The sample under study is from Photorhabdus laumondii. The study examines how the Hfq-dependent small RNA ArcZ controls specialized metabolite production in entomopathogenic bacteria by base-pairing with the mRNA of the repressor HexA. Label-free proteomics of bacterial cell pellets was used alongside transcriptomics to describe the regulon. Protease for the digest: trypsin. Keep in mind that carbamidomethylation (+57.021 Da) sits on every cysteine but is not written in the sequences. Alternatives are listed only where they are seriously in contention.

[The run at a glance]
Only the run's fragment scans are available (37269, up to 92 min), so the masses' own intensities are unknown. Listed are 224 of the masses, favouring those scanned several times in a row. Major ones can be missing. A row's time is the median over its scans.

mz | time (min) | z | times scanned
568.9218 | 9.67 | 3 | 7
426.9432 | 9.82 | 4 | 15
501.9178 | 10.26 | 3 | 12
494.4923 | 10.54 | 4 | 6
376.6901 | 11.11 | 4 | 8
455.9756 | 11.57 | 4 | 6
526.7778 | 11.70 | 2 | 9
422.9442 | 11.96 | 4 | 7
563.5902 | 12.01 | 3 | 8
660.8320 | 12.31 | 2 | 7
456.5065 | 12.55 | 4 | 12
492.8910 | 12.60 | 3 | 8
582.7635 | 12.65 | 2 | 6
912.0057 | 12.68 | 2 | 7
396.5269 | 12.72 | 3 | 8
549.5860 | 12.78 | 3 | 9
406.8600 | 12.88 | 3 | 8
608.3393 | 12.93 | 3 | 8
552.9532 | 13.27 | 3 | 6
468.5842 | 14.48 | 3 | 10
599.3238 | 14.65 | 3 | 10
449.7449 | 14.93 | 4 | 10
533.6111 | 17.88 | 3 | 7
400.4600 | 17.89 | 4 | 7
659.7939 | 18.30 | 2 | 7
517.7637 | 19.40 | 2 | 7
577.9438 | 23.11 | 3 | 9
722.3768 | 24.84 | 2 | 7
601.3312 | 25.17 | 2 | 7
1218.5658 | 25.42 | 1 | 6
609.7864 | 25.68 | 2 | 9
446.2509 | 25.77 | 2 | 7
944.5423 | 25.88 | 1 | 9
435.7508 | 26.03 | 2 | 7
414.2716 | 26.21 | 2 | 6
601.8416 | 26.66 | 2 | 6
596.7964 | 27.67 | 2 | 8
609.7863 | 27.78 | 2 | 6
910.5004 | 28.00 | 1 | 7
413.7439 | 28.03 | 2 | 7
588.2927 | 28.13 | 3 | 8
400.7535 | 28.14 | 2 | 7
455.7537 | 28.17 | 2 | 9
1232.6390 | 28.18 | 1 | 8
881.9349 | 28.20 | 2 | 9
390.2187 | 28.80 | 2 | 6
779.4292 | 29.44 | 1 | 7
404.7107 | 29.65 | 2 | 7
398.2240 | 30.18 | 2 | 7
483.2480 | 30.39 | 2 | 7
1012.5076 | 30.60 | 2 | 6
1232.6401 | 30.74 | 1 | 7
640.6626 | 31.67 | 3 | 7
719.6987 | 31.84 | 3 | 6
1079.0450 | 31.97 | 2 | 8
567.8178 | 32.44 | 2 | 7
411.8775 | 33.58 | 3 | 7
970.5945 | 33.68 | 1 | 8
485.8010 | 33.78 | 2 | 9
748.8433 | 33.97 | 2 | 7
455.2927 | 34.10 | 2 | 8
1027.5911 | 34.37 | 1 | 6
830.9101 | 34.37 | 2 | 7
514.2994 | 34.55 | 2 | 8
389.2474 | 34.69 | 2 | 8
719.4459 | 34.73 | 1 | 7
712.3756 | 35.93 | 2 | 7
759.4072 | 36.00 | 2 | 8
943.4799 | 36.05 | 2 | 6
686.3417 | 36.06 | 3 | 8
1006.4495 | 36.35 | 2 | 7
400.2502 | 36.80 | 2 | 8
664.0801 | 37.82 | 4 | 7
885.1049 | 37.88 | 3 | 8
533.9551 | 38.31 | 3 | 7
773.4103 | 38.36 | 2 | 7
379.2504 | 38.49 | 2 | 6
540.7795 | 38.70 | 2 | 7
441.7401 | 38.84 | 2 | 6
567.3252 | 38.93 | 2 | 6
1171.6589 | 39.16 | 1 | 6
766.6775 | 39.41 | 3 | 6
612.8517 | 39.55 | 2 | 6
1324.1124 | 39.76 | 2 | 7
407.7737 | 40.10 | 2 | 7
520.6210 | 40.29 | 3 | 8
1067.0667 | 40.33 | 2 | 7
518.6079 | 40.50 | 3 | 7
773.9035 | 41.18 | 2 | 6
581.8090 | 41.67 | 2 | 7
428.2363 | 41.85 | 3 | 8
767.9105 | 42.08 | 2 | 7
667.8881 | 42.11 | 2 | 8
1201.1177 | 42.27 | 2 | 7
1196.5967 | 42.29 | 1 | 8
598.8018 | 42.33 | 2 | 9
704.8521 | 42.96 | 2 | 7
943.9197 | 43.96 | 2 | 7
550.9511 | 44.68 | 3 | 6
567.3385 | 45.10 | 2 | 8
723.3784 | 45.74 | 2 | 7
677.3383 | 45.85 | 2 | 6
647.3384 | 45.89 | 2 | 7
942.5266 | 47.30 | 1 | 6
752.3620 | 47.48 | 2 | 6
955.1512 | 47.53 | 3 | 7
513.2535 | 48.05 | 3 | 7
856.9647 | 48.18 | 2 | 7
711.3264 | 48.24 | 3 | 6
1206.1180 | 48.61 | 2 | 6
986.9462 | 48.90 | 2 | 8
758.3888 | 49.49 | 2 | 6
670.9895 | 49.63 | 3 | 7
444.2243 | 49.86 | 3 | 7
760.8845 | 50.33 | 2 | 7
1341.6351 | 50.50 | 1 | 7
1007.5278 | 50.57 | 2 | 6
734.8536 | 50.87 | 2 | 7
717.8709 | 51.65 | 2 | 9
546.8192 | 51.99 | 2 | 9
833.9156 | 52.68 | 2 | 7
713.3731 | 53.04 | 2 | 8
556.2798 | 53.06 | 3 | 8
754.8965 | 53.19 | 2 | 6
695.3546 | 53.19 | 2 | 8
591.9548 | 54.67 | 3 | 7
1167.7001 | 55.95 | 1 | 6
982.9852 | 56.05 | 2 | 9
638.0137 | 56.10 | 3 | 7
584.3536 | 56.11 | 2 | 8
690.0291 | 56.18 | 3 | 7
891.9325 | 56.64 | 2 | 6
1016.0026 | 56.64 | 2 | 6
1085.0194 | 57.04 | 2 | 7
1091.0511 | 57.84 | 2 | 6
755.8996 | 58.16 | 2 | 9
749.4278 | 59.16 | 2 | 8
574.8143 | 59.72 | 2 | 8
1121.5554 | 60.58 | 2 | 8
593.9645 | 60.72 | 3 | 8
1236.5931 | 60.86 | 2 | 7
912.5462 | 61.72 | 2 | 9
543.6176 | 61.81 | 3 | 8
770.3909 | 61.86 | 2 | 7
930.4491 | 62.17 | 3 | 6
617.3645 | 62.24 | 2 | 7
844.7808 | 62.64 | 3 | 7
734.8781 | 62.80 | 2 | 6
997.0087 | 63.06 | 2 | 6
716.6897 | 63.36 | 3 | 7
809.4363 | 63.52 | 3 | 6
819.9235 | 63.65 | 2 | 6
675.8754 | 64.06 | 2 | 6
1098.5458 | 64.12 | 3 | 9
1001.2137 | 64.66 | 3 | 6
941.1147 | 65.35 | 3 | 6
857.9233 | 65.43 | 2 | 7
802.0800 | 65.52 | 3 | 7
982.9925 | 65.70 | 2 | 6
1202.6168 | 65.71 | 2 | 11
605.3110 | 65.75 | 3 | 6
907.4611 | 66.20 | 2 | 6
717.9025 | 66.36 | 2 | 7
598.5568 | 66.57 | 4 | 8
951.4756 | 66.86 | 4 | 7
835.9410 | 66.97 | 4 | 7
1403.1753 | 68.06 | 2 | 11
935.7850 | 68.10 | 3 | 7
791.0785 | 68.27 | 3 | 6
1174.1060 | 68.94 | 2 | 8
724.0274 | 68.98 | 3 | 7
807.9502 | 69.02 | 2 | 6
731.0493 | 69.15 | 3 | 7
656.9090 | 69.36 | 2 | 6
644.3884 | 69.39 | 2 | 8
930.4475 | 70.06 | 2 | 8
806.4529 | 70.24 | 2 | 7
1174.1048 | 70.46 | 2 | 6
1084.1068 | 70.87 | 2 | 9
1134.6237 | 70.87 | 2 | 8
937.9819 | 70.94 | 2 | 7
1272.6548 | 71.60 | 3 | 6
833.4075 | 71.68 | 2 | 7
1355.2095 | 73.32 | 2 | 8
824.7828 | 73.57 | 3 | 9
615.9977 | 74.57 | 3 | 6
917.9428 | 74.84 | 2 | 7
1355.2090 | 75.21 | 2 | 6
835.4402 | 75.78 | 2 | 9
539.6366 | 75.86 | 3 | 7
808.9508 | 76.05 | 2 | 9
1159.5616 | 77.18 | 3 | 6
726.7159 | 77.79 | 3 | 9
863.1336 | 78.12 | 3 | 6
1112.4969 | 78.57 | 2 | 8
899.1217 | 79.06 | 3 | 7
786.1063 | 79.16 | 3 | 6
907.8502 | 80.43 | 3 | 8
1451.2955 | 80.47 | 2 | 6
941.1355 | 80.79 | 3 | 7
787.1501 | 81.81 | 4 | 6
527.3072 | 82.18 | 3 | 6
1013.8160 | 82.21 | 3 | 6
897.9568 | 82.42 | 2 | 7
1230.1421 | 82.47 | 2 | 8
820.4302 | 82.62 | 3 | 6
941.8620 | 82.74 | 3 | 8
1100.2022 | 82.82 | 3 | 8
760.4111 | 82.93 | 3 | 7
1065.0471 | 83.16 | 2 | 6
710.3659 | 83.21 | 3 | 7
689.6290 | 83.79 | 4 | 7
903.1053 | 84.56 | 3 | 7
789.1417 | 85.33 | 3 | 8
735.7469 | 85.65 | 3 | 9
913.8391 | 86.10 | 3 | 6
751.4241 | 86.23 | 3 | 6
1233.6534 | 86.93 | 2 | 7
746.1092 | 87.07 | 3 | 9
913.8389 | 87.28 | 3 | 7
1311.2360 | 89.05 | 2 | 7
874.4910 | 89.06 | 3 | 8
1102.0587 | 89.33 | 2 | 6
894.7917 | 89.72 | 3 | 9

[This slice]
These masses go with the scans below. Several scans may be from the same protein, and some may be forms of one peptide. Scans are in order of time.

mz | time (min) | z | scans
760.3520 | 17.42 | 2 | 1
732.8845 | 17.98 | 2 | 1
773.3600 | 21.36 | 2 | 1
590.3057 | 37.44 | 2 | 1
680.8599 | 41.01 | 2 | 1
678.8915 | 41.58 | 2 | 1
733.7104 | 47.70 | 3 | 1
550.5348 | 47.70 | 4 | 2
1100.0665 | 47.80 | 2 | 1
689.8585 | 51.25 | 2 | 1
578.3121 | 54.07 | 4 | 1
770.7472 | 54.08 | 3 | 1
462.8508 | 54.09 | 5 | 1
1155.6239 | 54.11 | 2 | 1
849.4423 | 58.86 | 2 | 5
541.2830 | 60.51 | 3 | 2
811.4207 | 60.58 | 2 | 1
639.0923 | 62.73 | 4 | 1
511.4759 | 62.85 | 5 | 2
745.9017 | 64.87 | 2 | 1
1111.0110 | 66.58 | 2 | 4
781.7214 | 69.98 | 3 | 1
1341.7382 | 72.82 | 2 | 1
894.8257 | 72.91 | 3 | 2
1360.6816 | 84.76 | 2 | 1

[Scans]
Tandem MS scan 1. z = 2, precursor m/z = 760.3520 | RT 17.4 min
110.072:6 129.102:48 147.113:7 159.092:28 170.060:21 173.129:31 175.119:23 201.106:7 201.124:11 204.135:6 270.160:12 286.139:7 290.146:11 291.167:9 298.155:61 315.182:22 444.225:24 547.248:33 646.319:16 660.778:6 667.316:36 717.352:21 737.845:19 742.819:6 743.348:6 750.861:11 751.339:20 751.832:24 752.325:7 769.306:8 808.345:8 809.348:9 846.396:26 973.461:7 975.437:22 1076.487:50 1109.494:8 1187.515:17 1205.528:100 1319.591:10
Peak annotations: none
Candidates, best first: no reliable match

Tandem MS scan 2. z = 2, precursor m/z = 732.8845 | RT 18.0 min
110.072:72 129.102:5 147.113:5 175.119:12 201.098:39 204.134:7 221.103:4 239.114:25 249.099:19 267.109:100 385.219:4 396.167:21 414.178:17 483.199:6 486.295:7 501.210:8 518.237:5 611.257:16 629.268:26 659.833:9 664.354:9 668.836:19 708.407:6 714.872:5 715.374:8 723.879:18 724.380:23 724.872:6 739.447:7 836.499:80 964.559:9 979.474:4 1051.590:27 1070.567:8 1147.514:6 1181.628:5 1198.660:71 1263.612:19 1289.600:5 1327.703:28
Peak annotations: 147.113 y1 +K, 486.295 y4 +PLE, 739.447 y6 +PR, 836.499 y7 +P, 964.559 y8 +Q, 1051.590 y9 +S, 1198.660 y10 +F, 1327.703 y11 +E, 664.354 y11++, 267.109 b2 +HE, 414.178 b3 +F, 501.210 b4 +S, 629.268 b5 +Q, 979.474 b8 +PPR, 659.833 b11++ +PLE, 129.102 y1-H2O, 1181.628 y10-NH3, 249.099 b2-H2O, 396.167 b3-H2O, 483.199 b4-H2O, 611.257 b5-H2O, 239.114 a2, 723.879 p-H2O++, 110.072 imm H, 724.380 p-H2O++ 13C, 724.872 p-H2O++ 13C2
Candidates, best first:
1. HEFSQPPRPLEK, probability 0.99

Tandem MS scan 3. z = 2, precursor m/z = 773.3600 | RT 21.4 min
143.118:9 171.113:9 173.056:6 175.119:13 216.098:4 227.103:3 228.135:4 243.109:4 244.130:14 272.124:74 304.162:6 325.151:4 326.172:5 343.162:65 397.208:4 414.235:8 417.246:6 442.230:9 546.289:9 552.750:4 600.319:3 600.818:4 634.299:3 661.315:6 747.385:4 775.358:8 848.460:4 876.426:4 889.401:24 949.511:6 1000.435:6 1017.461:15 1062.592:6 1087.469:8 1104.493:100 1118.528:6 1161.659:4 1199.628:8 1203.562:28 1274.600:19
Peak annotations: 175.119 y1 +R, 304.162 y2 +E, 417.246 y3 +L, 546.289 y4 +E, 661.315 y5 +D, 775.358 y6 +N, 889.401 y7 +N, 1017.461 y8 +Q, 1104.493 y9 +S, 552.750 y9++, 1203.562 y10 +V, 1274.600 y11 +A, 173.056 b2 +DG, 272.124 b3 +V, 343.162 b4 +A, 442.230 b5 +V, 1000.435 b10, 1087.469 y9-NH3, 325.151 b4-H2O, 244.130 a3, 414.235 a5, 143.118 internal VA-CO, 171.113 internal VA, 216.098 internal SQ, 228.135 internal GVA, 243.109 internal QN
Candidates, best first:
1. DGVAVSQNNDELER, probability 0.99

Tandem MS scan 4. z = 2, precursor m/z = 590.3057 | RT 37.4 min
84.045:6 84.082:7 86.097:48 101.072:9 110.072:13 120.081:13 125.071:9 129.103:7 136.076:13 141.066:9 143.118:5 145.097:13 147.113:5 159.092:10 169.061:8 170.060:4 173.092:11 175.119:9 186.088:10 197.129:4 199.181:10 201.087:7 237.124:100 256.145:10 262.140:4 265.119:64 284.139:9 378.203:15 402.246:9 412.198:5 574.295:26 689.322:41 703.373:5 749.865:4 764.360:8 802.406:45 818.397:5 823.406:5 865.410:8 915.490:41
Peak annotations: 175.119 y1 +R, 402.246 y3 +NL, 574.295 y5 +GD, 689.322 y6 +D, 802.406 y7 +L, 915.490 y8 +L, 265.119 b2 +TY, 378.203 b3 +L, 237.124 a2, 86.097 imm L/I, 136.076 imm Y
Candidates, best first:
1. TYLLDGDNLR, probability 0.99

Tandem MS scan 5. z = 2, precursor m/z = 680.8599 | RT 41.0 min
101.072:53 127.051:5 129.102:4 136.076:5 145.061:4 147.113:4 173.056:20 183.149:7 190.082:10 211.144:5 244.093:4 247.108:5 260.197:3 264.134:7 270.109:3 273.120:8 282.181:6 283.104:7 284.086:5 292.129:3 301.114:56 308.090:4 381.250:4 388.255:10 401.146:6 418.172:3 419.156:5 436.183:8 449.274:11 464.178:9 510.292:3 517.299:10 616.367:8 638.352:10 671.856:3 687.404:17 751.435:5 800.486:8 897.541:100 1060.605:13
Peak annotations: 147.113 y1 +K, 260.197 y2 +L, 388.255 y4 +GA, 517.299 y5 +E, 616.367 y6 +V, 687.404 y7 +A, 800.486 y8 +I, 897.541 y9 +P, 449.274 y9++, 1060.605 y10 +Y, 173.056 b2 +GD, 301.114 b3 +Q, 464.178 b4 +Y, 129.102 y1-H2O, 283.104 b3-H2O, 284.086 b3-NH3, 145.061 a2, 273.120 a3, 436.183 a4, 671.856 p-H2O++, 183.149 internal PI-CO, 211.144 internal PI, 244.093 internal DQ, 264.134 internal QY-CO, 282.181 internal PIA, 292.129 internal QY, 381.250 internal PIAV, 510.292 internal PIAVE, 101.072 imm Q, 136.076 imm Y
Candidates, best first:
1. GDQYPIAVEGALK, probability 0.99

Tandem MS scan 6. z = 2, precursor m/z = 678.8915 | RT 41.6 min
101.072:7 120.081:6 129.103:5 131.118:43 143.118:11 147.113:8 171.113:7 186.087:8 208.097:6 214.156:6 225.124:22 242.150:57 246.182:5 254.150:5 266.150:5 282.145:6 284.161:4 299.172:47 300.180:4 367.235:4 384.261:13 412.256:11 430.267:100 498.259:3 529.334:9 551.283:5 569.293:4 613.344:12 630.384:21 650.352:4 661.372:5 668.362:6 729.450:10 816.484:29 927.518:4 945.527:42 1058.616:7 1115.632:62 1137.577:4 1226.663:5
Peak annotations: 147.113 y1 +K, 246.182 y2 +V, 430.267 y4 +PS, 529.334 y5 +V, 630.384 y6 +T, 729.450 y7 +V, 816.484 y8 +S, 945.527 y9 +E, 1058.616 y10 +I, 1115.632 y11 +G, 242.150 b2 +LQ, 299.172 b3 +G, 412.256 b4 +I, 927.518 b9, 129.103 y1-H2O, 1226.663 y12-NH3, 225.124 b2-NH3, 282.145 b3-NH3, 214.156 a2, 384.261 a4, 143.118 internal GI-CO, 171.113 internal GI, 186.087 internal QG, 266.150 internal VPS-H2O, 284.161 internal VPS, 101.072 imm Q, 300.180 b3 13C
Candidates, best first:
1. LQGIESVTVPSVK, probability 0.99

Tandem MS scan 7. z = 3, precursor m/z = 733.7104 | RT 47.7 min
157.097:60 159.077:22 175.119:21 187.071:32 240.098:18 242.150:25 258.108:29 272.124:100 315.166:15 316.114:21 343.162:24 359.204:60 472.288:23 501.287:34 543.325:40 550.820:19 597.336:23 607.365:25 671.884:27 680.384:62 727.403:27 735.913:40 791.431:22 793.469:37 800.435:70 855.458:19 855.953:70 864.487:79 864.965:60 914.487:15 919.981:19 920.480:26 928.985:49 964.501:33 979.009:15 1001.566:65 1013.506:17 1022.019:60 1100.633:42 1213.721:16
Peak annotations: 175.119 y1 +R, 359.204 y3 +PS, 472.288 y4 +L, 543.325 y5 +A, 680.384 y6 +H, 793.469 y7 +L, 1001.566 y9 +HA, 501.287 y9++, 1100.633 y10 +V, 550.820 y10++, 1213.721 y11 +I, 607.365 y11++, 671.884 y12++ +E, 735.913 y13++ +Q, 800.435 y14++ +E, 928.985 y16++ +EQ, 964.501 y17++ +A, 1022.019 y18++ +D, 157.097 b2 +GV, 272.124 b3 +D, 343.162 b4 +A, 727.403 y13-NH3++, 791.431 y14-H2O++, 855.458 y15-H2O++, 855.953 y15-NH3++, 919.981 y16-H2O++, 920.480 y16-NH3++, 1013.506 y18-NH3++, 315.166 a4, 159.077 internal DA-CO, 187.071 internal DA, 240.098 internal EQ-H2O, 258.108 internal EQ, 316.114 internal DAE
Candidates, best first:
1. GVDAEQEQEIVHALHALPSR, probability 0.99

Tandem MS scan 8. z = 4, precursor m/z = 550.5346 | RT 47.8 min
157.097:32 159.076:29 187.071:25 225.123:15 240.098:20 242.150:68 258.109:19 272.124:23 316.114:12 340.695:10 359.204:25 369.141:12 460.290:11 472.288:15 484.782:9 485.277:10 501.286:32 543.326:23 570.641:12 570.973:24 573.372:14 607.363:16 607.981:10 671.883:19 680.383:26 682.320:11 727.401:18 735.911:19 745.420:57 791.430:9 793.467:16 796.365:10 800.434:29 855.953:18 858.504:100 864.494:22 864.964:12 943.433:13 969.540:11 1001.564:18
The same neutral mass as scan 7, at another charge and at about the same time. Shared peaks include scan 7's y6, y7, y9, y9++, y11++, y12++, y13++ and y14++.
Peak annotations: 359.204 y3 +PSR, 472.288 y4 +L, 543.326 y5 +A, 680.383 y6 +H, 340.695 y6++, 793.467 y7 +L, 1001.564 y9 +HA, 501.286 y9++, 607.363 y11++ +IV, 671.883 y12++ +E, 735.911 y13++ +Q, 800.434 y14++ +E, 157.097 b2 +GV, 272.124 b3 +D, 727.401 y13-NH3++, 791.430 y14-H2O++, 855.953 y15-NH3++, 159.076 internal DA-CO, 187.071 internal DA, 240.098 internal EQ-H2O, 258.109 internal EQ, 316.114 internal DAE
Candidates, best first:
1. GVDAEQEQEIVHALHALPSR, probability 0.99

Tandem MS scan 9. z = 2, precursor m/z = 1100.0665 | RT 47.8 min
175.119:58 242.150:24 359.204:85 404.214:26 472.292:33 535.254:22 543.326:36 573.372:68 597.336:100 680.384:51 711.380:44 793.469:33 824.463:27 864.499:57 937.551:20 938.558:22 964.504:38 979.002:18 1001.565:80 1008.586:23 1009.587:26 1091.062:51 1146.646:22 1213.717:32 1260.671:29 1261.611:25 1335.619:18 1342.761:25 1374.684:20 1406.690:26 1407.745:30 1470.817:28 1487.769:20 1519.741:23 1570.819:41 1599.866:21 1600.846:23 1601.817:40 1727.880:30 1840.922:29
The same neutral mass as scan 7, in a different charge state and at about the same time. Shared peaks include scan 7's y3, y4, y5, y6, y7, y9, y11 and y17++.
Peak annotations: 175.119 y1 +R, 359.204 y3 +PS, 472.292 y4 +L, 543.326 y5 +A, 680.384 y6 +H, 793.469 y7 +L, 864.499 y8 +A, 1001.565 y9 +H, 1213.717 y11 +IV, 1342.761 y12 +E, 1470.817 y13 +Q, 1599.866 y14 +E, 964.504 y17++ +AEQ, 1335.619 b12, 1519.741 b14 +AL, 1840.922 b17 +HAL, 1091.062 p-H2O++, 1600.846 y14 13C
Candidates, best first:
1. GVDAEQEQEIVHALHALPSR, probability 0.99
Probable second peptide in the scan: IQETGVYFNHAIINPPIDR/2 at m/z 1099.08, with 242.150 b2, 597.336 y5, 711.380 y6, 824.463 y7, 937.551 y8, 1008.586 y9

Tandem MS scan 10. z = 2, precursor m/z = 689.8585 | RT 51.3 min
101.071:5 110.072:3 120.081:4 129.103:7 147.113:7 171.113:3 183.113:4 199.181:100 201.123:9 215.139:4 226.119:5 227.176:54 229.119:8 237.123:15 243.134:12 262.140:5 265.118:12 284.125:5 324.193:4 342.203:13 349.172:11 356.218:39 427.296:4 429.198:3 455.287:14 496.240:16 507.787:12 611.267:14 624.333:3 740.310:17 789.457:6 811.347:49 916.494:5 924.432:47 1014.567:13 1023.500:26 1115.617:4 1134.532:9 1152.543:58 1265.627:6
Peak annotations: 147.113 y1 +K, 262.140 y2 +D, 349.172 y3 +S, 496.240 y4 +F, 611.267 y5 +D, 740.310 y6 +E, 811.347 y7 +A, 924.432 y8 +L, 1023.500 y9 +V, 1152.543 y10 +E, 1265.627 y11 +I, 227.176 b2 +II, 356.218 b3 +E, 455.287 b4 +V, 129.103 y1-H2O, 1134.532 y10-H2O, 199.181 a2, 427.296 a4, 201.123 internal EV-CO, 215.139 internal IE-CO, 229.119 internal EV, 243.134 internal IE, 324.193 internal IEV-H2O, 342.203 internal IEV, 429.198 internal LAED, 120.081 imm F
Candidates, best first:
1. IIEVLAEDFSDK, probability 0.99

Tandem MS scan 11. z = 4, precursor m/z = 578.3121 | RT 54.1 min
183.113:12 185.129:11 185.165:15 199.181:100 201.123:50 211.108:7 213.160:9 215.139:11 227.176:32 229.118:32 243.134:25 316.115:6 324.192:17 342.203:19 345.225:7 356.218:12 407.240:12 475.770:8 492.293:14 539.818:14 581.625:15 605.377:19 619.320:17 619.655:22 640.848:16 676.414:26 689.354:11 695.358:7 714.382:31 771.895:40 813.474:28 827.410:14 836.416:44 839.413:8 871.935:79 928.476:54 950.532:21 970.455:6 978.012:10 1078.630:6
Against scan 10, the neutral mass is about 931.52 Da heavier. Recurring here: that scan's b2 and b3. Moved by the same mass: that scan's y1 to 1078.630 (y9 here).
Peak annotations: 345.225 y3 +LGR, 492.293 y4 +F, 605.377 y5 +L, 676.414 y6 +A, 813.474 y7 +H, 407.240 y7++, 950.532 y8 +H, 475.770 y8++, 1078.630 y9 +K, 539.818 y9++, 640.848 y11++ +SD, 714.382 y12++ +F, 771.895 y13++ +D, 836.416 y14++ +E, 871.935 y15++ +A, 581.625 y15+++, 928.476 y16++ +L, 619.320 y16+++, 978.012 y17++ +V, 695.358 y18+++ +E, 227.176 b2 +II, 356.218 b3 +E, 827.410 y14-H2O++, 199.181 a2, 185.129 internal LA, 185.165 internal VL-CO, 201.123 internal EV-CO, 211.108 internal EV-H2O, 213.160 internal VL, 215.139 internal IE-CO, 229.118 internal EV, 243.134 internal IE, 316.115 internal AED, 324.192 internal IEV-H2O, 342.203 internal IEV, 619.655 y16+++ 13C
Candidates, best first:
1. IIEVLAEDFSDKHHALFLGR, probability 0.99

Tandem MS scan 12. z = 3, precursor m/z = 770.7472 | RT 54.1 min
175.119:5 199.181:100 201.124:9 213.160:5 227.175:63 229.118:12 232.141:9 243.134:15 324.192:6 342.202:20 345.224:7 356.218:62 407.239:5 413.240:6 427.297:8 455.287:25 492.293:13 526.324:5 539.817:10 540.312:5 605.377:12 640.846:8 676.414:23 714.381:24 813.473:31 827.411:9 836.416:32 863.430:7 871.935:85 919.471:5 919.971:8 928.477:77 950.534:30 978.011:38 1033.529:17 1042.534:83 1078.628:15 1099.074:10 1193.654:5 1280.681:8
Same neutral mass as scan 11, in a different charge state and at about the same time. The peaks in common include that scan's y9, y9++, y11++, y12++, y14++, y15++, y16++ and y17++.
Peak annotations: 175.119 y1 +R, 232.141 y2 +G, 345.224 y3 +L, 492.293 y4 +F, 605.377 y5 +L, 676.414 y6 +A, 813.473 y7 +H, 407.239 y7++, 950.534 y8 +H, 1078.628 y9 +K, 539.817 y9++, 1193.654 y10 +D, 1280.681 y11 +S, 640.846 y11++, 714.381 y12++ +F, 836.416 y14++ +ED, 871.935 y15++ +A, 928.477 y16++ +L, 978.011 y17++ +V, 1042.534 y18++ +E, 1099.074 y19++ +I, 227.175 b2 +II, 356.218 b3 +E, 455.287 b4 +V, 827.411 y14-H2O++, 863.430 y15-NH3++, 919.471 y16-H2O++, 919.971 y16-NH3++, 1033.529 y18-H2O++, 199.181 a2, 427.297 a4, 201.124 internal EV-CO, 213.160 internal VL, 229.118 internal EV, 243.134 internal IE, 324.192 internal IEV-H2O, 342.202 internal IEV, 413.240 internal EVLA, 540.312 y9++ 13C
Candidates, best first:
1. IIEVLAEDFSDKHHALFLGR, probability 0.99

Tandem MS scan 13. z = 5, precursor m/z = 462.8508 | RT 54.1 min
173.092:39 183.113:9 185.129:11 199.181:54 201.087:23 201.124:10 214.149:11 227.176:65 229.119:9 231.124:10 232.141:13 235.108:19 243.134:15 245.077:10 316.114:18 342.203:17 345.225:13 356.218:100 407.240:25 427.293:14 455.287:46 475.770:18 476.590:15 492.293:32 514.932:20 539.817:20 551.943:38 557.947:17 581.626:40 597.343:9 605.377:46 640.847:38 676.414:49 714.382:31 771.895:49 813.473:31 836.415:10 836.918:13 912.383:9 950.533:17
The same neutral mass as scan 11, in a different charge state and at about the same time. The peaks in common include scan 11's y8, y8++, y9++, y11++, y12++, y13++, y14++ and y15+++.
Peak annotations: 232.141 y2 +GR, 345.225 y3 +L, 492.293 y4 +F, 605.377 y5 +L, 676.414 y6 +A, 813.473 y7 +H, 407.240 y7++, 950.533 y8 +H, 475.770 y8++, 539.817 y9++ +K, 640.847 y11++ +SD, 714.382 y12++ +F, 476.590 y12+++, 771.895 y13++ +D, 514.932 y13+++, 836.415 y14++ +E, 557.947 y14+++, 581.626 y15+++ +A, 227.176 b2 +II, 356.218 b3 +E, 455.287 b4 +V, 199.181 a2, 427.293 a4, 173.092 internal AE-CO, 185.129 internal LA, 201.087 internal AE, 201.124 internal EV-CO, 229.119 internal EV, 235.108 internal FS, 243.134 internal IE, 245.077 internal ED, 316.114 internal AED, 342.203 internal IEV, 836.918 y14++ 13C
Candidates, best first:
1. IIEVLAEDFSDKHHALFLGR, probability 0.99

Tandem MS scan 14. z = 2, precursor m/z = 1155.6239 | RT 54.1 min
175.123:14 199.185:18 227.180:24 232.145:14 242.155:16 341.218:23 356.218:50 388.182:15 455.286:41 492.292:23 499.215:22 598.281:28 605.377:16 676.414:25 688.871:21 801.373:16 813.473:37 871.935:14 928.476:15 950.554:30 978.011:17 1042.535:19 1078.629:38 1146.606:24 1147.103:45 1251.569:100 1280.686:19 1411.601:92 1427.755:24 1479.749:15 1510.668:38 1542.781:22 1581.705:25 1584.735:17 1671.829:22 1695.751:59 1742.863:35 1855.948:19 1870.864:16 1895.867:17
Same neutral mass as scan 12, at another charge and at about the same time. Recurring here: scan 12's y6, y7, y9, y11, y15++, y16++, y17++ and y18++.
Peak annotations: 492.292 y4, 605.377 y5 +L, 676.414 y6 +A, 813.473 y7 +H, 1078.629 y9 +KH, 1280.686 y11 +SD, 1427.755 y12 +F, 1542.781 y13 +D, 1671.829 y14 +E, 1742.863 y15 +A, 871.935 y15++, 1855.948 y16 +L, 928.476 y16++, 978.011 y17++ +V, 1042.535 y18++ +E, 356.218 b3 +IIE, 455.286 b4 +V, 1479.749 b13-H2O, 1146.606 p-H2O++, 1147.103 p-NH3++
Candidates, best first:
1. IIEVLAEDFSDKHHALFLGR, probability 0.90

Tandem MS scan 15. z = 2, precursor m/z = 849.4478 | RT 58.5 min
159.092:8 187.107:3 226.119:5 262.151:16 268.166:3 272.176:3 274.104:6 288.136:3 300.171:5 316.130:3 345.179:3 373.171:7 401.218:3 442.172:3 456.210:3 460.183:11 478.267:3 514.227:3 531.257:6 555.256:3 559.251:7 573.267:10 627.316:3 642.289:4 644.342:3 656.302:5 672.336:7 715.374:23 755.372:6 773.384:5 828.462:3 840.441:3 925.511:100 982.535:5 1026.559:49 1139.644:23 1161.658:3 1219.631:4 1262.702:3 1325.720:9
Peak annotations: 262.151 y2 +SR, 715.374 y7, 828.462 y8 +L, 925.511 y9 +P, 1026.559 y10 +T, 1139.644 y11 +L, 1325.720 y12 +W, 187.107 b2 +VS, 373.171 b4 +GE, 559.251 b5 +W, 672.336 b6 +L, 773.384 b7 +T, 226.119 b3-H2O, 755.372 b7-H2O, 345.179 a4, 531.257 a5, 644.342 a6, 840.441 p-H2O++, 272.176 internal WL-CO, 274.104 internal SGE, 288.136 internal EW-CO, 300.171 internal WL, 316.130 internal EW, 401.218 internal WLT, 460.183 internal SGEW, 159.092 imm W
Candidates, best first:
1. VSGEWLTPLPAGLDSR, probability 0.99

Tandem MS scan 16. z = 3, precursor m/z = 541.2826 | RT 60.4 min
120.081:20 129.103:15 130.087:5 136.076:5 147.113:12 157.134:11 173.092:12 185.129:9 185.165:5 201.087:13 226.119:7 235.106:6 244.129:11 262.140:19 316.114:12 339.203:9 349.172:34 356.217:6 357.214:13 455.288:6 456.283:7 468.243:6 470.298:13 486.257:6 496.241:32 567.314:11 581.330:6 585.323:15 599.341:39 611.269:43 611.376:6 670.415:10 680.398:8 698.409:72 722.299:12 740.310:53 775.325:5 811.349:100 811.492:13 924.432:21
Compared with scan 10, the neutral mass is about 243.12 Da heavier. Recurring here: that scan's y1, y2, y3, y4, y5, y6, y7 and y8. Shifted by that mass: that scan's b2 to 470.298 (b4 here), b3 to 599.341 (b5 here), b4 to 698.409 (b6 here).
Peak annotations: 147.113 y1 +K, 262.140 y2 +D, 349.172 y3 +S, 496.241 y4 +F, 611.269 y5 +D, 740.310 y6 +E, 811.349 y7 +A, 924.432 y8 +L, 244.129 b2 +DK, 357.214 b3 +I, 470.298 b4 +I, 599.341 b5 +E, 698.409 b6 +V, 811.492 b7 +L, 129.103 y1-H2O, 130.087 y1-NH3, 722.299 y6-H2O, 226.119 b2-H2O, 339.203 b3-H2O, 581.330 b5-H2O, 680.398 b6-H2O, 670.415 a6, 157.134 internal LA-CO, 173.092 internal AE-CO, 185.129 internal LA, 201.087 internal AE, 235.106 internal FS, 316.114 internal AED, 356.217 internal IIE, 455.288 internal IIEV, 120.081 imm F
Candidates, best first:
1. DKIIEVLAEDFSDK, probability 0.99

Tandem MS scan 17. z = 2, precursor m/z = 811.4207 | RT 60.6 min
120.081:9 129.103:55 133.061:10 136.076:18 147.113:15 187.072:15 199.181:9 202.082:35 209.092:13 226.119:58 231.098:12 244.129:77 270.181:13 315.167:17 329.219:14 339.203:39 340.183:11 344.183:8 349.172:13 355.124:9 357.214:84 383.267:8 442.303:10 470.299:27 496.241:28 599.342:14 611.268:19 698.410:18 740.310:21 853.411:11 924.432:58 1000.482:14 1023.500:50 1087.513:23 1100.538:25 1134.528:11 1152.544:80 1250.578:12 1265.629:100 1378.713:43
Same neutral mass as scan 16, at another charge and at about the same time. Recurring here: scan 16's b5, b6, y1, y3, y4, y5, y6 and y8.
Peak annotations: 147.113 y1 +K, 349.172 y3 +SD, 496.241 y4 +F, 611.268 y5 +D, 740.310 y6 +E, 924.432 y8 +LA, 1023.500 y9 +V, 1152.544 y10 +E, 1265.629 y11 +I, 1378.713 y12 +I, 244.129 b2 +DK, 357.214 b3 +I, 470.299 b4 +I, 599.342 b5 +E, 698.410 b6 +V, 129.103 y1-H2O, 1134.528 y10-H2O, 226.119 b2-H2O, 339.203 b3-H2O, 340.183 b3-NH3, 329.219 a3, 442.303 a4, 120.081 imm F
Candidates, best first:
1. DKIIEVLAEDFSDK, probability 0.99
Probable second peptide in the scan: EGGEYSFEVFAEMK/2 at m/z 811.86, with 187.072 b2, 853.411 y7, 1000.482 y8, 1087.513 y9, 1250.578 y10

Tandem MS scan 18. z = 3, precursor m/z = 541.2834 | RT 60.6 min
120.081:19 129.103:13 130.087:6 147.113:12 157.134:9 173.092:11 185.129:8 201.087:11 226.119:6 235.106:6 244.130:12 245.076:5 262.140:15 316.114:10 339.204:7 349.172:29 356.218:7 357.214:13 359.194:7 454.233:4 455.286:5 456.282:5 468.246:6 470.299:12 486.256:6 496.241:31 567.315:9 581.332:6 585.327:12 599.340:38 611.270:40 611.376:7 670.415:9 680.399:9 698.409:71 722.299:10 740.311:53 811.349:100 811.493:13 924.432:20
Same neutral mass as scan 17, in a different charge state and at about the same time. The peaks in common include that scan's b5, b6, y1, y3, y4, y5, y6 and y8.
Peak annotations: 147.113 y1 +K, 262.140 y2 +D, 349.172 y3 +S, 496.241 y4 +F, 611.270 y5 +D, 740.311 y6 +E, 811.349 y7 +A, 924.432 y8 +L, 244.130 b2 +DK, 357.214 b3 +I, 470.299 b4 +I, 599.340 b5 +E, 698.409 b6 +V, 811.493 b7 +L, 129.103 y1-H2O, 130.087 y1-NH3, 722.299 y6-H2O, 226.119 b2-H2O, 339.204 b3-H2O, 581.332 b5-H2O, 680.399 b6-H2O, 670.415 a6, 157.134 internal LA-CO, 173.092 internal AE-CO, 185.129 internal LA, 201.087 internal AE, 235.106 internal FS, 245.076 internal ED, 316.114 internal AED, 356.218 internal IIE, 455.286 internal IIEV, 120.081 imm F
Candidates, best first:
1. DKIIEVLAEDFSDK, probability 0.99

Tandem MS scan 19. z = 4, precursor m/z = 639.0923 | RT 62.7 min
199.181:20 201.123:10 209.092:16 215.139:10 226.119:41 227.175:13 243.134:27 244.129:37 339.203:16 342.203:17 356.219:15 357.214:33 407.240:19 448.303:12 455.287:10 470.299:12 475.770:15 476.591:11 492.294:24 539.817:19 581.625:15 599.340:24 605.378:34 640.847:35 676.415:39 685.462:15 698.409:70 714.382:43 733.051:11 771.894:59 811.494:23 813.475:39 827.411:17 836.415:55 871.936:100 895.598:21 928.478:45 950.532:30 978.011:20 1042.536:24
Compared with scan 14, the neutral mass is about 243.11 Da heavier. The peaks in common include that scan's y4, y5, y6, y7, y15++, y16++, y17++ and y18++. Moved by the same mass: that scan's b4 to 698.409 (b6 here).
Peak annotations: 492.294 y4, 605.378 y5 +L, 676.415 y6 +A, 813.475 y7 +H, 407.240 y7++, 950.532 y8 +H, 475.770 y8++, 539.817 y9++ +K, 640.847 y11++ +SD, 714.382 y12++ +F, 476.591 y12+++, 771.894 y13++ +D, 836.415 y14++ +E, 871.936 y15++ +A, 581.625 y15+++, 928.478 y16++ +L, 978.011 y17++ +V, 1042.536 y18++ +E, 733.051 y19+++ +I, 244.129 b2 +DK, 357.214 b3 +I, 470.299 b4 +I, 599.340 b5 +E, 698.409 b6 +V, 811.494 b7 +L, 827.411 y14-H2O++, 226.119 b2-H2O, 339.203 b3-H2O, 199.181 internal II-CO, 215.139 internal IE-CO, 227.175 internal II, 243.134 internal IE, 342.203 internal IEV, 356.219 internal IIE, 455.287 internal IIEV
Candidates, best first:
1. DKIIEVLAEDFSDKHHALFLGR, probability 0.99

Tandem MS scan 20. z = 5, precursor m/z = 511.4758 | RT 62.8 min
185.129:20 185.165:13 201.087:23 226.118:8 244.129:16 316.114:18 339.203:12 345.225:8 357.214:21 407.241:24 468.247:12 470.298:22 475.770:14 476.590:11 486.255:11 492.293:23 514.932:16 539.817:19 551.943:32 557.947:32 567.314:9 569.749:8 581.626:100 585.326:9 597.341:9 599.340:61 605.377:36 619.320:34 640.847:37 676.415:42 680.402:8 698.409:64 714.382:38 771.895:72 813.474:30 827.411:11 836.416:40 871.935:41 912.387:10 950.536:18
Same neutral mass as scan 19, at another charge and at about the same time. Shared peaks include that scan's y9++, y11++, y12++, y12+++, y13++, y14++, y15++ and y15+++.
Peak annotations: 345.225 y3 +LGR, 492.293 y4 +F, 605.377 y5 +L, 676.415 y6 +A, 813.474 y7 +H, 407.241 y7++, 950.536 y8 +H, 475.770 y8++, 539.817 y9++ +K, 640.847 y11++ +SD, 714.382 y12++ +F, 476.590 y12+++, 771.895 y13++ +D, 514.932 y13+++, 836.416 y14++ +E, 557.947 y14+++, 871.935 y15++ +A, 581.626 y15+++, 619.320 y16+++ +L, 244.129 b2 +DK, 357.214 b3 +I, 470.298 b4 +I, 599.340 b5 +E, 698.409 b6 +V, 827.411 y14-H2O++, 226.118 b2-H2O, 339.203 b3-H2O, 680.402 b6-H2O, 185.129 internal LA, 201.087 internal AE, 316.114 internal AED
Candidates, best first:
1. DKIIEVLAEDFSDKHHALFLGR, probability 0.99

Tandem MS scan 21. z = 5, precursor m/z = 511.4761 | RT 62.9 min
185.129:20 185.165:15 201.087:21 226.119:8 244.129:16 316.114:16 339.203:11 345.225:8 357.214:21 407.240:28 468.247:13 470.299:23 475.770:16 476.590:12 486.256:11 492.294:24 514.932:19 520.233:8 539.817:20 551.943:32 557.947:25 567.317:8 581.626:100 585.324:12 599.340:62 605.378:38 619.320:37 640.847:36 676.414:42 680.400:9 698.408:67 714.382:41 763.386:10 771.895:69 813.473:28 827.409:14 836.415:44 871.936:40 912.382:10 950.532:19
Same precursor as scan 20 and at about the same time. Shared peaks include scan 20's y12+++, y13++, y13+++, y14++, y14+++, y15++, y15+++ and y16+++.
Peak annotations: 345.225 y3 +LGR, 492.294 y4 +F, 605.378 y5 +L, 676.414 y6 +A, 813.473 y7 +H, 407.240 y7++, 950.532 y8 +H, 475.770 y8++, 539.817 y9++ +K, 640.847 y11++ +SD, 714.382 y12++ +F, 476.590 y12+++, 771.895 y13++ +D, 514.932 y13+++, 836.415 y14++ +E, 557.947 y14+++, 871.936 y15++ +A, 581.626 y15+++, 619.320 y16+++ +L, 244.129 b2 +DK, 357.214 b3 +I, 470.299 b4 +I, 599.340 b5 +E, 698.408 b6 +V, 763.386 y13-NH3++, 827.409 y14-H2O++, 226.119 b2-H2O, 339.203 b3-H2O, 680.400 b6-H2O, 185.129 internal LA, 201.087 internal AE, 316.114 internal AED
Candidates, best first:
1. DKIIEVLAEDFSDKHHALFLGR, probability 0.99

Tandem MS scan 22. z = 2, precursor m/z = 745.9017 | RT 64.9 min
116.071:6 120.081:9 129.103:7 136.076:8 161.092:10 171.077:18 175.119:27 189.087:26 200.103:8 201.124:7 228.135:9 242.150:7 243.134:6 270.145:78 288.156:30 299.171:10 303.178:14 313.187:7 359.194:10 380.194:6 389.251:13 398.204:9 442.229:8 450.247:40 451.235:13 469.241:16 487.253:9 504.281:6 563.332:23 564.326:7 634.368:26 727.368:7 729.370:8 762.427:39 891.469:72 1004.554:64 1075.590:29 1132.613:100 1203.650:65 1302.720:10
Peak annotations: 175.119 y1 +R, 303.178 y2 +Q, 450.247 y3 +F, 563.332 y4 +L, 634.368 y5 +A, 762.427 y6 +Q, 891.469 y7 +E, 1004.554 y8 +L, 1075.590 y9 +A, 1132.613 y10 +G, 1203.650 y11 +A, 1302.720 y12 +V, 189.087 b2 +ST, 288.156 b3 +V, 359.194 b4 +A, 487.253 b6 +GA, 171.077 b2-H2O, 270.145 b3-H2O, 398.204 b5-H2O, 469.241 b6-H2O, 161.092 a2, 200.103 internal QA, 201.124 internal TV, 228.135 internal VAG, 242.150 internal GAL, 243.134 internal LE, 299.171 internal VAGA, 313.187 internal QAL, 442.229 internal ALEQ, 120.081 imm F, 564.326 y4 13C
Candidates, best first:
1. STVAGALEQALFQR, probability 0.99

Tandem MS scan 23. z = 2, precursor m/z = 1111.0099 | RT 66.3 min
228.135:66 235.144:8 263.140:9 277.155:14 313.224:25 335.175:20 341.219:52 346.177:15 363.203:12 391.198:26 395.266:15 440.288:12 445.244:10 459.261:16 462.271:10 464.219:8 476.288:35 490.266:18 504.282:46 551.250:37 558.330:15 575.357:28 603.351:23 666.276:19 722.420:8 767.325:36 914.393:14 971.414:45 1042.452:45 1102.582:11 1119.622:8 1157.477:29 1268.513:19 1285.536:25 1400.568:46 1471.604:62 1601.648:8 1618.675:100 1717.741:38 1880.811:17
Peak annotations: 335.175 y3 +GMK, 464.219 y4 +E, 551.250 y5 +S, 666.276 y6 +D, 767.325 y7 +T, 914.393 y8 +F, 971.414 y9 +G, 1042.452 y10 +A, 1157.477 y11 +D, 1285.536 y12 +Q, 1400.568 y13 +D, 1471.604 y14 +A, 1618.675 y15 +F, 1717.741 y16 +V, 1880.811 y17 +Y, 228.135 b3 +GGL, 341.219 b4 +L, 504.282 b5 +Y, 603.351 b6 +V, 1268.513 y12-NH3, 1601.648 y15-NH3, 313.224 a4, 476.288 a5, 575.357 a6, 235.144 internal YV-CO, 263.140 internal YV, 277.155 internal LY
Candidates, best first:
1. GGLLYVFADQDAGFTDSEGMK, probability 0.99

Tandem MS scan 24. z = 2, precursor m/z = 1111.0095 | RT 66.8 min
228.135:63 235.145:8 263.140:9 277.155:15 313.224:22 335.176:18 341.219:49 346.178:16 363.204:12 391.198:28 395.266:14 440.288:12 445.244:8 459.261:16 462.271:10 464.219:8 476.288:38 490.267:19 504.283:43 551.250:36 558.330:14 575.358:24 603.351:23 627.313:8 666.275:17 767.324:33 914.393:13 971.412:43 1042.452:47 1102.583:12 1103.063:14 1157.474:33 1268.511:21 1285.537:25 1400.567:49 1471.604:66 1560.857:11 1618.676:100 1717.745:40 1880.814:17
The same precursor as scan 23. The peaks in common include that scan's y10, y11, y12, y13, y14, y15, y16 and y17.
Peak annotations: 335.176 y3 +GMK, 464.219 y4 +E, 551.250 y5 +S, 666.275 y6 +D, 767.324 y7 +T, 914.393 y8 +F, 971.412 y9 +G, 1042.452 y10 +A, 1157.474 y11 +D, 1285.537 y12 +Q, 1400.567 y13 +D, 1471.604 y14 +A, 1618.676 y15 +F, 1717.745 y16 +V, 1880.814 y17 +Y, 228.135 b3 +GGL, 341.219 b4 +L, 504.283 b5 +Y, 603.351 b6 +V, 1268.511 y12-NH3, 313.224 a4, 476.288 a5, 575.358 a6, 235.145 internal YV-CO, 263.140 internal YV, 277.155 internal LY
Candidates, best first:
1. GGLLYVFADQDAGFTDSEGMK, probability 0.99

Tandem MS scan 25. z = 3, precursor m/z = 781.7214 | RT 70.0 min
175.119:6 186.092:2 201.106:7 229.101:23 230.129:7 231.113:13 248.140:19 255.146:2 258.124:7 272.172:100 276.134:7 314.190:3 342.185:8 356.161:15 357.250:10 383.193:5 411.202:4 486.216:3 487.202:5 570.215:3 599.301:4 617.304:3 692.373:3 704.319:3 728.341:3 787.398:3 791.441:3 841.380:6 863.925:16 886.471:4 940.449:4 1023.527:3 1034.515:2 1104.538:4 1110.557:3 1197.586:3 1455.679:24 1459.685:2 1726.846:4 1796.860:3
Peak annotations: 175.119 y1 +R, 272.172 y2 +P, 704.319 y6, 841.380 y7 +H, 940.449 y8 +V, 1110.557 y10 +GI, 1197.586 y11 +S, 599.301 y11++, 1459.685 y13 +DF, 1034.515 y19++, 276.134 b2 +QF, 617.304 b5 +PMI, 1726.846 b16, 863.925 b16++, 255.146 y2-NH3, 258.124 b2-H2O, 356.161 b3-NH3, 486.216 b4-H2O, 487.202 b4-NH3, 248.140 a2, 201.106 internal PM-CO, 229.101 internal PM, 342.185 internal PMI, 383.193 internal PGID
Candidates, best first:
1. QFPMIPGIDFSGIVHSTEDPR, probability 0.99

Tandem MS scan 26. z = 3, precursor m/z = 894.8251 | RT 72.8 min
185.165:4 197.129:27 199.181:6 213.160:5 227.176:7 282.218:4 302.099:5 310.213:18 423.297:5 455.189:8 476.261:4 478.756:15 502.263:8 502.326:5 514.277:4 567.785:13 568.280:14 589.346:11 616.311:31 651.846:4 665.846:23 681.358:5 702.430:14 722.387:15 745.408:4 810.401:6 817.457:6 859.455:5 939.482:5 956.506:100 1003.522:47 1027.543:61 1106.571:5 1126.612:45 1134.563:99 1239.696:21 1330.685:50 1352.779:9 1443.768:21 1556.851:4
Peak annotations: 502.326 y4, 745.408 y6 +NE, 859.455 y7 +N, 956.506 y8 +P, 478.756 y8++, 1027.543 y9 +A, 514.277 y9++, 1126.612 y10 +V, 1239.696 y11 +I, 1352.779 y12 +I, 476.261 b5, 589.346 b6 +L, 702.430 b7 +I, 817.457 b8 +D, 1003.522 b10 +AD, 502.263 b10++, 1134.563 b11 +M, 567.785 b11++, 616.311 b12++ +P, 1330.685 b13 +V, 665.846 b13++, 1443.768 b14 +I, 722.387 b14++, 1556.851 b15 +I, 939.482 y8-NH3, 1106.571 a11, 185.165 internal VI-CO, 197.129 internal PV, 199.181 internal LI-CO, 213.160 internal VI, 227.176 internal LI, 302.099 internal DAD, 310.213 internal PVI, 423.297 internal PVII, 455.189 internal PNNE, 568.280 internal PNNEL, 681.358 internal PNNELL
Candidates, best first:
1. HGPLALIDADMPVIIVAPNNELLEK, probability 0.99

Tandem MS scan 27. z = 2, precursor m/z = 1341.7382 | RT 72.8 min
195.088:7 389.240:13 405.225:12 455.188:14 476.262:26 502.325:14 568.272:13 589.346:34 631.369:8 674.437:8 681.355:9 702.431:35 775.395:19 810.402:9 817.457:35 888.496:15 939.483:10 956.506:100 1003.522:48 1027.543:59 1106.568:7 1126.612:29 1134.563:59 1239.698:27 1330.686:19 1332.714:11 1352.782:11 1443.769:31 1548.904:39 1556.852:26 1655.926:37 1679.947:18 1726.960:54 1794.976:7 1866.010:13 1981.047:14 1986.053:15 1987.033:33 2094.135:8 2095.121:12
Same neutral mass as scan 26, at another charge and at about the same time. Shared peaks include that scan's b14, b15, y4, y8, y9, y10, y11 and y12.
Peak annotations: 389.240 y3 +LEK, 502.325 y4 +L, 631.369 y5 +E, 956.506 y8 +PNN, 1027.543 y9 +A, 1126.612 y10 +V, 1239.698 y11 +I, 1352.782 y12 +I, 1548.904 y14 +PV, 1679.947 y15 +M, 1794.976 y16 +D, 1866.010 y17 +A, 1981.047 y18 +D, 2094.135 y19 +I, 195.088 b2 +HG, 405.225 b4 +PL, 476.262 b5 +A, 589.346 b6 +L, 702.431 b7 +I, 817.457 b8 +D, 888.496 b9 +A, 1003.522 b10 +D, 1134.563 b11 +M, 1330.686 b13 +PV, 1443.769 b14 +I, 1556.852 b15 +I, 1655.926 b16 +V, 1726.960 b17 +A, 939.483 y8-NH3, 674.437 a7, 1106.568 a11, 455.188 internal PNNE, 568.272 internal PNNEL, 681.355 internal PNNELL, 2095.121 y19 13C
Candidates, best first:
1. HGPLALIDADMPVIIVAPNNELLEK, probability 0.99

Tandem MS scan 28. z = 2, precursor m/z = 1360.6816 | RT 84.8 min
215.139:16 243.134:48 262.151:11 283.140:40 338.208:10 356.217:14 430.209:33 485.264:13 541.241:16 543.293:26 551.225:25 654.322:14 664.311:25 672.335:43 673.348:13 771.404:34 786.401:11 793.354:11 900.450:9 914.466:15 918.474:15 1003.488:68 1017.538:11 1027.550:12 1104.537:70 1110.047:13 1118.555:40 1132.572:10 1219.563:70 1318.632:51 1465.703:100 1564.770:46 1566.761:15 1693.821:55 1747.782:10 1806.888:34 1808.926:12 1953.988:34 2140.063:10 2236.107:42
Peak annotations: 262.151 y2 +SR, 551.225 y4 +CE, 664.311 y5 +I, 793.354 y6 +E, 1003.488 y8 +PL, 1104.537 y9 +T, 1219.563 y10 +D, 1318.632 y11 +V, 1465.703 y12 +F, 1564.770 y13 +V, 1693.821 y14 +E, 1806.888 y15 +I, 2236.107 y19, 1118.555 y19++, 243.134 b2 +EL, 356.217 b3 +L, 485.264 b4 +E, 914.466 b8, 1027.550 b9 +I, 1110.047 y19-NH3++, 338.208 b3-H2O, 215.139 a2, 283.140 internal PGQ, 430.209 internal PGQF, 543.293 internal PGQFI, 672.335 internal PGQFIE, 673.348 internal PGQFIE 13C
Candidates, best first:
1. ELLEPGQFIEVFVDTPLEICESR, probability 0.99

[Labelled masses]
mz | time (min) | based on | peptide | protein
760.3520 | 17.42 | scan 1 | unknown | -
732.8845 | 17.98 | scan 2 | HEFSQPPRPLEK | Acryloyl-CoA reductase (A0A6L9JRD8)
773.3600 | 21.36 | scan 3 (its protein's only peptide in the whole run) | DGVAVSQNNDELER | Phage neck terminator protein gp12-like domain-containing protein (A0A6L9JKI2) (rests on one peptide)
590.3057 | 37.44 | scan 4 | TYLLDGDNLR | cysC
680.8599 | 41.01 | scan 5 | GDQYPIAVEGALK | glmS
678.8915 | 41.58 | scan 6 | LQGIESVTVPSVK | Acryloyl-CoA reductase (A0A6L9JRD8)
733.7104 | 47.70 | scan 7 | GVDAEQEQEIVHALHALPSR | glmS
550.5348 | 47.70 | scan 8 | GVDAEQEQEIVHALHALPSR | glmS
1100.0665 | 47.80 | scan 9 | GVDAEQEQEIVHALHALPSR | glmS
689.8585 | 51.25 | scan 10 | IIEVLAEDFSDK | glmS
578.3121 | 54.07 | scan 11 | IIEVLAEDFSDKHHALFLGR | glmS
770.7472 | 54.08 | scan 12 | IIEVLAEDFSDKHHALFLGR | glmS
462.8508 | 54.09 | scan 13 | IIEVLAEDFSDKHHALFLGR | glmS
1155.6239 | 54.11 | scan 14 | IIEVLAEDFSDKHHALFLGR | glmS
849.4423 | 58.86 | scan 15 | VSGEWLTPLPAGLDSR | Acryloyl-CoA reductase (A0A6L9JRD8)
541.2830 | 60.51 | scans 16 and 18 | DKIIEVLAEDFSDK | glmS
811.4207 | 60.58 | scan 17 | DKIIEVLAEDFSDK | glmS
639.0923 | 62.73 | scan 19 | DKIIEVLAEDFSDKHHALFLGR | glmS
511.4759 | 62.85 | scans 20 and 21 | DKIIEVLAEDFSDKHHALFLGR | glmS
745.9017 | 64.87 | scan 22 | STVAGALEQALFQR | cysC
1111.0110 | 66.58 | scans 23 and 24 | GGLLYVFADQDAGFTDSEGMK | glmS
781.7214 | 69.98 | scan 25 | QFPMIPGIDFSGIVHSTEDPR | Acryloyl-CoA reductase (A0A6L9JRD8)
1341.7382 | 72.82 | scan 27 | HGPLALIDADMPVIIVAPNNELLEK | glmS
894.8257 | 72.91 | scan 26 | HGPLALIDADMPVIIVAPNNELLEK | glmS
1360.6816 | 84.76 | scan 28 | ELLEPGQFIEVFVDTPLEICESR | cysC

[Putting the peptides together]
- Scans 2, 6, 15 and 25: 4 peptides of Acryloyl-CoA reductase (GPY51_21870, A0A6L9JRD8). These scans cover residues 56-76, 104-119, 199-210 and 263-275 of its 325 residues.
- Scans 4, 22 and 28: 3 peptides of Adenylyl-sulfate kinase (cysC, A0A6L9JRU9). These scans cover residues 46-59, 63-72 and 124-146 of its 210 residues.
- Scans 5, 7, 8, 9, 10, 11, 12, 13, 14, 16, 17, 18, 19, 20, 21, 23, 24, 26 and 27: 8 peptides of Glutamine--fructose-6-phosphate aminotransferase [isomerizing] (glmS, Q7NA97). These scans cover residues 425-444, 452-486, 505-529 and 541-561 of its 609 residues.